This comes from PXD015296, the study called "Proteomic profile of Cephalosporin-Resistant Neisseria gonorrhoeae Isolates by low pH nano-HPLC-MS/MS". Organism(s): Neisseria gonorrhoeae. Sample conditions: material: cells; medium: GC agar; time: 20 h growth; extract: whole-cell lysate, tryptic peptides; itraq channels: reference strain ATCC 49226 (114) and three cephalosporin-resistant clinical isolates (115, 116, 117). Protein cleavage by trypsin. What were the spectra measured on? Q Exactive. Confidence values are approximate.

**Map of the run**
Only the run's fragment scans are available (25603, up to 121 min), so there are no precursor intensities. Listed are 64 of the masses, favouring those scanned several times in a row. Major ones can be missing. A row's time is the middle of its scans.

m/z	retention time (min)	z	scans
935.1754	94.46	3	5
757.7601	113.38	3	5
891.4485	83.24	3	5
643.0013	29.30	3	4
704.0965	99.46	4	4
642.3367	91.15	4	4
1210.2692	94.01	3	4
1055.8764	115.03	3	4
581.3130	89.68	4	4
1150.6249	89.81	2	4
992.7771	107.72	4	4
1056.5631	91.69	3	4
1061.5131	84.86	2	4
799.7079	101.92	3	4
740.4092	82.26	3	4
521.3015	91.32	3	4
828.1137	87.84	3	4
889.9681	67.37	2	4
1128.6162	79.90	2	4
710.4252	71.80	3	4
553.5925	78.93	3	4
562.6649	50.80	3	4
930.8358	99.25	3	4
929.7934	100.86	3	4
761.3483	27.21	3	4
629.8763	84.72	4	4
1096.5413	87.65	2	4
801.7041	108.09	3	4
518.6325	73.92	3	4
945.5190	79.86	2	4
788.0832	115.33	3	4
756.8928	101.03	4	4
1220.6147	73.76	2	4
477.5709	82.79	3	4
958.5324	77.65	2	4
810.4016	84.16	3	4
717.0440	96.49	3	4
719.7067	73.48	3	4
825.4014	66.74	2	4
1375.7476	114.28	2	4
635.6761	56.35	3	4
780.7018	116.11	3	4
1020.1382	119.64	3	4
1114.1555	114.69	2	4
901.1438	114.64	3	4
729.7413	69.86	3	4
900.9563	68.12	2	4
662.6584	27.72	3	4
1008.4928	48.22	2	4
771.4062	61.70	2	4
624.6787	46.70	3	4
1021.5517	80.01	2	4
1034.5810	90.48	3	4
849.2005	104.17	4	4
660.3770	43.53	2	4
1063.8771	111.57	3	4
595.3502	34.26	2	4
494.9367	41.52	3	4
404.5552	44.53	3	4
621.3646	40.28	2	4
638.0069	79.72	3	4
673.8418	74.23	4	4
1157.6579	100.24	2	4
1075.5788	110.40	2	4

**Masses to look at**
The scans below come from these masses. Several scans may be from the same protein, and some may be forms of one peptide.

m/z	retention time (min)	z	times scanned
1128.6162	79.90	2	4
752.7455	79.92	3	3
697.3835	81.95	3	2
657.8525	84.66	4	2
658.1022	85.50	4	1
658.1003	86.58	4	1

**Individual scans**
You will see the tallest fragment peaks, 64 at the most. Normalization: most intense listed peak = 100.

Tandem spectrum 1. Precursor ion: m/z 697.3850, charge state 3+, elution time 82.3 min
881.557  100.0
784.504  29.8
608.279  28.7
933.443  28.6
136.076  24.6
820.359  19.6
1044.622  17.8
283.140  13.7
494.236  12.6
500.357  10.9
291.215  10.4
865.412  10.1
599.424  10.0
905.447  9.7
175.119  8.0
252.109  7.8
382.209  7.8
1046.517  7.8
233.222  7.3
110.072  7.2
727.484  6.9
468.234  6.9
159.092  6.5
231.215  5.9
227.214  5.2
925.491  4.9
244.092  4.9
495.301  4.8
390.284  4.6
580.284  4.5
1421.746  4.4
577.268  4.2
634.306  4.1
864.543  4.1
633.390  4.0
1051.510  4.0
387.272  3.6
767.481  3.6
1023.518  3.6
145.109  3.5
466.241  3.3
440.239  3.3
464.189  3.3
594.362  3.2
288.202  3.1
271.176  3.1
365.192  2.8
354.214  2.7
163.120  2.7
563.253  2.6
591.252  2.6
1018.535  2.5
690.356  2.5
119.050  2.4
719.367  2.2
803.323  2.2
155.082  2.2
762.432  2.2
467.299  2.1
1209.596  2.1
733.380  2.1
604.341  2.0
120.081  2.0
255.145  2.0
Top candidate: DQIHNPDLIYPGQVLVLR
Confidence in the match: 0.99
Source protein: LysM domain-containing protein (ESCNG_160013, A0AB74EQ34)
Assignments: 110.07 [imm H] | 136.08 [imm Y] | 155.08 [int. PG] | 175.12 [y_1] | 244.09 [b_2] | 252.11 [int. HN] | 271.18 [y_2-NH3] | 283.14 [int. PGQ] | 288.20 [y_2] | 365.19 [int. IHN] | 382.21 [int. PGQV] | 387.27 [y_3] | 464.19 [int. HNPD] | 466.24 [a_4] | 494.24 [b_4] | 500.36 [y_4] | 580.28 [a_5] | 591.25 [b_5-NH3] | 594.36 [int. PGQVLV] | 599.42 [y_5] | 608.28 [b_5] | 727.48 [y_6] | 767.48 [y_7-NH3] | 784.50 [y_7] | 820.36 [b_7] | 881.56 [y_8] | 905.45 [a_8] | 933.44 [b_8] | 1044.62 [y_9] | 1209.60 [b_10]

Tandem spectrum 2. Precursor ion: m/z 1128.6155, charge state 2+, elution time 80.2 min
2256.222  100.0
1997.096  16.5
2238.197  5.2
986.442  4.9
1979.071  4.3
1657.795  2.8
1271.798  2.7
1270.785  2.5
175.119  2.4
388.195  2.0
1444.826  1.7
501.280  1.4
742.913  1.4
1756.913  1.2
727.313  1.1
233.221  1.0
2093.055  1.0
Top candidate: [iTRAQ4plex]-DQIHNPDLIYPGQVLVLR + a sodium ion in place of a proton (+21.982 Da) (site open)
Confidence in the match: 0.40
Source protein: LysM domain-containing protein (ESCNG_160013, A0AB74EQ34), if the peptide is right
Assignments: 175.12 [y_1] | 388.20 [b_2] | 501.28 [b_3] | 986.44 [b_7] | 1270.79 [y_11] | 1271.80 [y_11 iso1] | 1657.80 [b_13] | 1979.07 [y_17-H2O] | 1997.10 [y_17] | 2256.22 [precursor]

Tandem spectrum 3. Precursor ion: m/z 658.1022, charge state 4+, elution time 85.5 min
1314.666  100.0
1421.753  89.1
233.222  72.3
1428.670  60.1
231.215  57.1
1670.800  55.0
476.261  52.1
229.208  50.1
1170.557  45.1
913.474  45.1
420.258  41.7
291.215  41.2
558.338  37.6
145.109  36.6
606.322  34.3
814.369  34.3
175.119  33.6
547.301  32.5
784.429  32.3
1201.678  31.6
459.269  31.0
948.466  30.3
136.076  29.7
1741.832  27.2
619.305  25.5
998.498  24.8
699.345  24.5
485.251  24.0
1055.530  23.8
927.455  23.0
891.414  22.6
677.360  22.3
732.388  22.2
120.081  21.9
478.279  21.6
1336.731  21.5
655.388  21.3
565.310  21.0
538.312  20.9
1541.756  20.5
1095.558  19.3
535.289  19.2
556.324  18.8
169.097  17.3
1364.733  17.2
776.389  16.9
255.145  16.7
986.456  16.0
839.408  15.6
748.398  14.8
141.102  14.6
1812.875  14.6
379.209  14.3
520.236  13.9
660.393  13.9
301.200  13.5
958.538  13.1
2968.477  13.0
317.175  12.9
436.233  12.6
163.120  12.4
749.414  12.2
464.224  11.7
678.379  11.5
Top candidate: [iTRAQ4plex]-ISPDK[iTRAQ4plex]EVSGYGIPAIDVN[Deamidated]FYR
Confidence in the match: 0.98
Source protein: LysM domain-containing protein (ESCNG_160013, A0AB74EQ34)
Assignments: 120.08 [imm F] | 136.08 [imm Y] | 145.11 [tag ion] | 175.12 [y_1] | 464.22 [y_7 2+] | 485.25 [y_3] | 699.35 [y_5] | 814.37 [y_6] | 927.46 [y_7] | 958.54 [b_6] | 998.50 [y_8] | 1095.56 [y_9] | 1201.68 [b_9] | 1336.73 [a_10] | 1364.73 [b_10] | 1421.75 [b_11]

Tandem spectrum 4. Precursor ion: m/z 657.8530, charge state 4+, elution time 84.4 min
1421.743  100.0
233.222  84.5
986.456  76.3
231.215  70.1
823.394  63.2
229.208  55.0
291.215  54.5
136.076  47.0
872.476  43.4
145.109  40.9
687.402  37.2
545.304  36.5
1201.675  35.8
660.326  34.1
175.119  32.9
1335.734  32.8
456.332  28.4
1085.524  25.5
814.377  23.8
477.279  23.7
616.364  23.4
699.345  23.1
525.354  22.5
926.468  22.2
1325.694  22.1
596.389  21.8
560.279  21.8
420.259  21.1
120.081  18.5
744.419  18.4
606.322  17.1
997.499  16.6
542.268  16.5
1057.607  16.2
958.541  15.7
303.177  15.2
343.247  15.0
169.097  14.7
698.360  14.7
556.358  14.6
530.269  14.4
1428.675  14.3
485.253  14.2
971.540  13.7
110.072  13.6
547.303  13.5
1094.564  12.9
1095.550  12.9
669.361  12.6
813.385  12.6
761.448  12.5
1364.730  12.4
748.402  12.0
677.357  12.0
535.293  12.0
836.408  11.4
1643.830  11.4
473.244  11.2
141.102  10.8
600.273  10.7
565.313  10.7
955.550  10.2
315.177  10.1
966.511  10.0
Compared with scan 3, this peptide measures about 1.00 Da lighter. The peaks in common include scan 3's b_6, b_9, b_10, b_11, y_1 and y_3. Moved by the same mass: scan 3's y_5 to 698.36, y_6 to 813.39, y_7 to 926.47, y_8 to 997.50, y_9 to 1094.56.
Top candidate: [iTRAQ4plex]-ISPDK[iTRAQ4plex]EVSGYGIPAIDVNFYR
Confidence in the match: 0.99
Source protein: LysM domain-containing protein (ESCNG_160013, A0AB74EQ34)
Assignments: 120.08 [imm F] | 136.08 [imm Y] | 145.11 [tag ion] | 175.12 [y_1] | 485.25 [y_3] | 698.36 [y_5] | 813.39 [y_6] | 926.47 [y_7] | 958.54 [b_6] | 997.50 [y_8] | 1057.61 [b_7] | 1094.56 [y_9] | 1201.68 [b_9] | 1364.73 [b_10] | 1421.74 [b_11]

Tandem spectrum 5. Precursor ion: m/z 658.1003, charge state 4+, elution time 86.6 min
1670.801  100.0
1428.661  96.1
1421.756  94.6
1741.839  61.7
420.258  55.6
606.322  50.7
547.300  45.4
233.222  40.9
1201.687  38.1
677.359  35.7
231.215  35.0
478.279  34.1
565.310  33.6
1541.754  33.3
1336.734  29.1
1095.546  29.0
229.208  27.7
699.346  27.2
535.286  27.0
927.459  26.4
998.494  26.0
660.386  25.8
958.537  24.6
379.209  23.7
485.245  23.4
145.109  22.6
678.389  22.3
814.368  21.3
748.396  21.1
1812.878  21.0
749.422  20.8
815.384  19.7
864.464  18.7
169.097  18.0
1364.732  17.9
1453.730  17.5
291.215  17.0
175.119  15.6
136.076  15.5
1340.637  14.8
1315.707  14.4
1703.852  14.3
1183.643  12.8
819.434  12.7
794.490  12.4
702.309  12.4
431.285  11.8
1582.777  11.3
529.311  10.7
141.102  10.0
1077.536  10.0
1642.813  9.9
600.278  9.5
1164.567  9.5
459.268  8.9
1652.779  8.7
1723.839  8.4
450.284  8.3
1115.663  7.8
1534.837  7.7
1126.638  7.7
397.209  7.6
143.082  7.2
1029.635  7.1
Same precursor as scan 3. The peaks in common include that scan's b_10, b_11, y_1, y_5, y_6, y_7, y_8 and y_9.
Top candidate: [iTRAQ4plex]-ISPDK[iTRAQ4plex]EVSGYGIPAIDVN[Deamidated]FYR
Confidence in the match: 0.98
Source protein: LysM domain-containing protein (ESCNG_160013, A0AB74EQ34)
Assignments: 136.08 [imm Y] | 145.11 [tag ion] | 175.12 [y_1] | 397.21 [int. PAID] | 529.31 [b_7 2+] | 600.28 [y_4] | 699.35 [y_5] | 814.37 [y_6] | 927.46 [y_7] | 958.54 [b_6] | 998.49 [y_8] | 1077.54 [y_9-H2O] | 1095.55 [y_9] | 1126.64 [b_8-H2O] | 1336.73 [a_10] | 1364.73 [b_10] | 1421.76 [b_11] | 1534.84 [b_12]

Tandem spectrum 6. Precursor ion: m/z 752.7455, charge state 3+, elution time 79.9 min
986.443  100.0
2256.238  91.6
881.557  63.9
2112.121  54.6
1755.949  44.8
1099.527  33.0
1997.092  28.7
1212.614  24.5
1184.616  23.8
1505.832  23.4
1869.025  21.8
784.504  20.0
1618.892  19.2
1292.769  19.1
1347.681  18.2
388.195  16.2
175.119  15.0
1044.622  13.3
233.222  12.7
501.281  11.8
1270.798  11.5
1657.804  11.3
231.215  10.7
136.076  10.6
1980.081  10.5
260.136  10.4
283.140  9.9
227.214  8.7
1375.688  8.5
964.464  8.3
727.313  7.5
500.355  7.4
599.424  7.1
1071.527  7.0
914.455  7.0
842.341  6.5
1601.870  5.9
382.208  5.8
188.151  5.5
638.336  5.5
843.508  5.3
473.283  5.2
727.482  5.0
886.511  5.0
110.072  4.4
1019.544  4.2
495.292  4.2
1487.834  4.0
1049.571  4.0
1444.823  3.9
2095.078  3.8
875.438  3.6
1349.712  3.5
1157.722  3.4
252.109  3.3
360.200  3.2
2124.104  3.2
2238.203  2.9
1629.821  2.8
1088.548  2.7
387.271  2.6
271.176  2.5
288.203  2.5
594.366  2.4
Relative to scan 1, the neutral mass is about 166.08 Da heavier. Recurring here: scan 1's y_2, y_3, y_4, y_5, y_6, y_7, y_8 and y_9. Shifted by that mass: scan 1's b_7 to 986.44, b_8 to 1099.53.
Top candidate: [iTRAQ4plex]-DQIHNPDLIYPGQVLVLR with a sodium ion in place of a proton (+21.982 Da); the site is not settled
Confidence in the match: 0.90
Source protein: LysM domain-containing protein (ESCNG_160013, A0AB74EQ34)
Assignments: 110.07 [imm H] | 136.08 [imm Y] | 175.12 [y_1] | 252.11 [int. HN] | 260.14 [b_1] | 271.18 [y_2-NH3] | 283.14 [int. PGQ] | 288.20 [y_2] | 360.20 [a_2] | 382.21 [int. PGQV] | 387.27 [y_3] | 388.20 [b_2] | 473.28 [a_3] | 495.29 [int. PGQVL] | 500.36 [y_4] | 501.28 [b_3] | 599.42 [y_5] | 638.34 [b_4] | 727.48 [y_6] | 784.50 [y_7] | 881.56 [y_8] | 986.44 [b_7] | 1044.62 [y_9] | 1071.53 [a_8] | 1099.53 [b_8] | 1184.62 [a_9] | 1212.61 [b_9] | 1270.80 [y_11] | 1487.83 [y_13-NH3] | 1601.87 [y_14-NH3] | 1618.89 [y_14] | 1629.82 [a_13] | 1657.80 [b_13] | 1755.95 [y_15] | 1869.03 [y_16] | 1980.08 [y_17-NH3] | 1997.09 [y_17] | 2256.24 [precursor]

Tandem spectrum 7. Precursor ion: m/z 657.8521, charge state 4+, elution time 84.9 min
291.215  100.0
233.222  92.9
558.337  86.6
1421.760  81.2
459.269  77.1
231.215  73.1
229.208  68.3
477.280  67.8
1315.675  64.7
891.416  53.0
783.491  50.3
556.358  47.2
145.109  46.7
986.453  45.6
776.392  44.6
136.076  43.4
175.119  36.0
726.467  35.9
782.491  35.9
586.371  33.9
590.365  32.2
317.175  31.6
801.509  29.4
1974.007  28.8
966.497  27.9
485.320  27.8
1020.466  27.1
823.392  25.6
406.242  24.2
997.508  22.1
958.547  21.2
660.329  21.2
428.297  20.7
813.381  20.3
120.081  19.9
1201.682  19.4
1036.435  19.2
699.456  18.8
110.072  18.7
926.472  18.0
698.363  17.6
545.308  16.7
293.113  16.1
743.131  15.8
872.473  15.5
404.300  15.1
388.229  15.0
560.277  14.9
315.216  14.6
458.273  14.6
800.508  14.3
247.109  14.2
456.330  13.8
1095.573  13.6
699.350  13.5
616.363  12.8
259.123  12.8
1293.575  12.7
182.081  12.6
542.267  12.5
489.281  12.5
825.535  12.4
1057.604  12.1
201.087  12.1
Same precursor as scan 4. The peaks in common include that scan's b_7, b_9, b_11, y_1, y_5, y_6, y_7 and y_8.
Top candidate: [iTRAQ4plex]-ISPDK[iTRAQ4plex]EVSGYGIPAIDVNFYR
Confidence in the match: 0.90
Source protein: LysM domain-containing protein (ESCNG_160013, A0AB74EQ34)
Assignments: 120.08 [imm F] | 136.08 [imm Y] | 145.11 [tag ion] | 175.12 [y_1] | 406.24 [b_5-H2O 2+] | 698.36 [y_5] | 813.38 [y_6] | 926.47 [y_7] | 958.55 [b_6] | 997.51 [y_8] | 1057.60 [b_7] | 1201.68 [b_9] | 1421.76 [b_11]

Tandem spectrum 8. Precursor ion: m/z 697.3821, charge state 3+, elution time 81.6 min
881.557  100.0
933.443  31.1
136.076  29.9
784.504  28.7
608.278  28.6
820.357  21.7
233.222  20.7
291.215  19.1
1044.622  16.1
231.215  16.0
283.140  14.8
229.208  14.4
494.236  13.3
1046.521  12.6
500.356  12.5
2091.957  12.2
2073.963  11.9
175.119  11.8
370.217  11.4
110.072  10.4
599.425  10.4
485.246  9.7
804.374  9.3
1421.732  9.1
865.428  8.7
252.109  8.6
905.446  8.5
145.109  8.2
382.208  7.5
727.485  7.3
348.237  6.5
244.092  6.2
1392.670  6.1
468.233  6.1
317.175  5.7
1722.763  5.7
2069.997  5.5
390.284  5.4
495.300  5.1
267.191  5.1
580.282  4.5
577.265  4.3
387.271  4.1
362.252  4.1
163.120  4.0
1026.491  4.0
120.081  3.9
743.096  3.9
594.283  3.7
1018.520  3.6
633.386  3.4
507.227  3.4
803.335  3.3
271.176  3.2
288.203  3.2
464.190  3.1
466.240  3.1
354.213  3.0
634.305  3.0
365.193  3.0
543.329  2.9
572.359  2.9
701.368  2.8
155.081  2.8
Same precursor as scan 1. Recurring here: scan 1's y_2, y_3, y_4, y_5, y_6, y_7, y_8 and y_9.
Top candidate: DQIHNPDLIYPGQVLVLR
Confidence in the match: 0.99
Source protein: LysM domain-containing protein (ESCNG_160013, A0AB74EQ34)
Assignments: 110.07 [imm H] | 136.08 [imm Y] | 155.08 [int. PG] | 175.12 [y_1] | 244.09 [b_2] | 252.11 [int. HN] | 271.18 [y_2-NH3] | 283.14 [int. PGQ] | 288.20 [y_2] | 365.19 [int. IHN] | 382.21 [int. PGQV] | 387.27 [y_3] | 464.19 [int. HNPD] | 466.24 [a_4] | 494.24 [b_4] | 500.36 [y_4] | 580.28 [a_5] | 599.43 [y_5] | 608.28 [b_5] | 727.49 [y_6] | 784.50 [y_7] | 803.34 [b_7-NH3] | 820.36 [b_7] | 881.56 [y_8] | 905.45 [a_8] | 933.44 [b_8] | 1044.62 [y_9] | 1046.52 [b_9]

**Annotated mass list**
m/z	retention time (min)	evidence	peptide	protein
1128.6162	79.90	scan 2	[iTRAQ4plex]-DQIHNPDLIYPGQVLVLR with a sodium ion in place of a proton (+21.982 Da); the site is not settled (only a guess)	LysM domain-containing protein (A0AB74EQ34), if the peptide is right
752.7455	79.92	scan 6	[iTRAQ4plex]-DQIHNPDLIYPGQVLVLR with a sodium ion in place of a proton (+21.982 Da) (unlocalised)	LysM domain-containing protein (A0AB74EQ34)
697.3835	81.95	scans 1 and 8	DQIHNPDLIYPGQVLVLR	LysM domain-containing protein (A0AB74EQ34)
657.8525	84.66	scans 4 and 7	[iTRAQ4plex]-ISPDK[iTRAQ4plex]EVSGYGIPAIDVNFYR	LysM domain-containing protein (A0AB74EQ34)
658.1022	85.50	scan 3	[iTRAQ4plex]-ISPDK[iTRAQ4plex]EVSGYGIPAIDVN[Deamidated]FYR	LysM domain-containing protein (A0AB74EQ34)
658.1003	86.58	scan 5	[iTRAQ4plex]-ISPDK[iTRAQ4plex]EVSGYGIPAIDVN[Deamidated]FYR	LysM domain-containing protein (A0AB74EQ34)

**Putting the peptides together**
- Scans 1, 3, 4, 5, 6, 7 and 8: 2 peptides of LysM domain-containing protein (ESCNG_160013, A0AB74EQ34). These scans cover residues 95-112 and 133-153 of its 436 residues. Scan 2 may belong here too.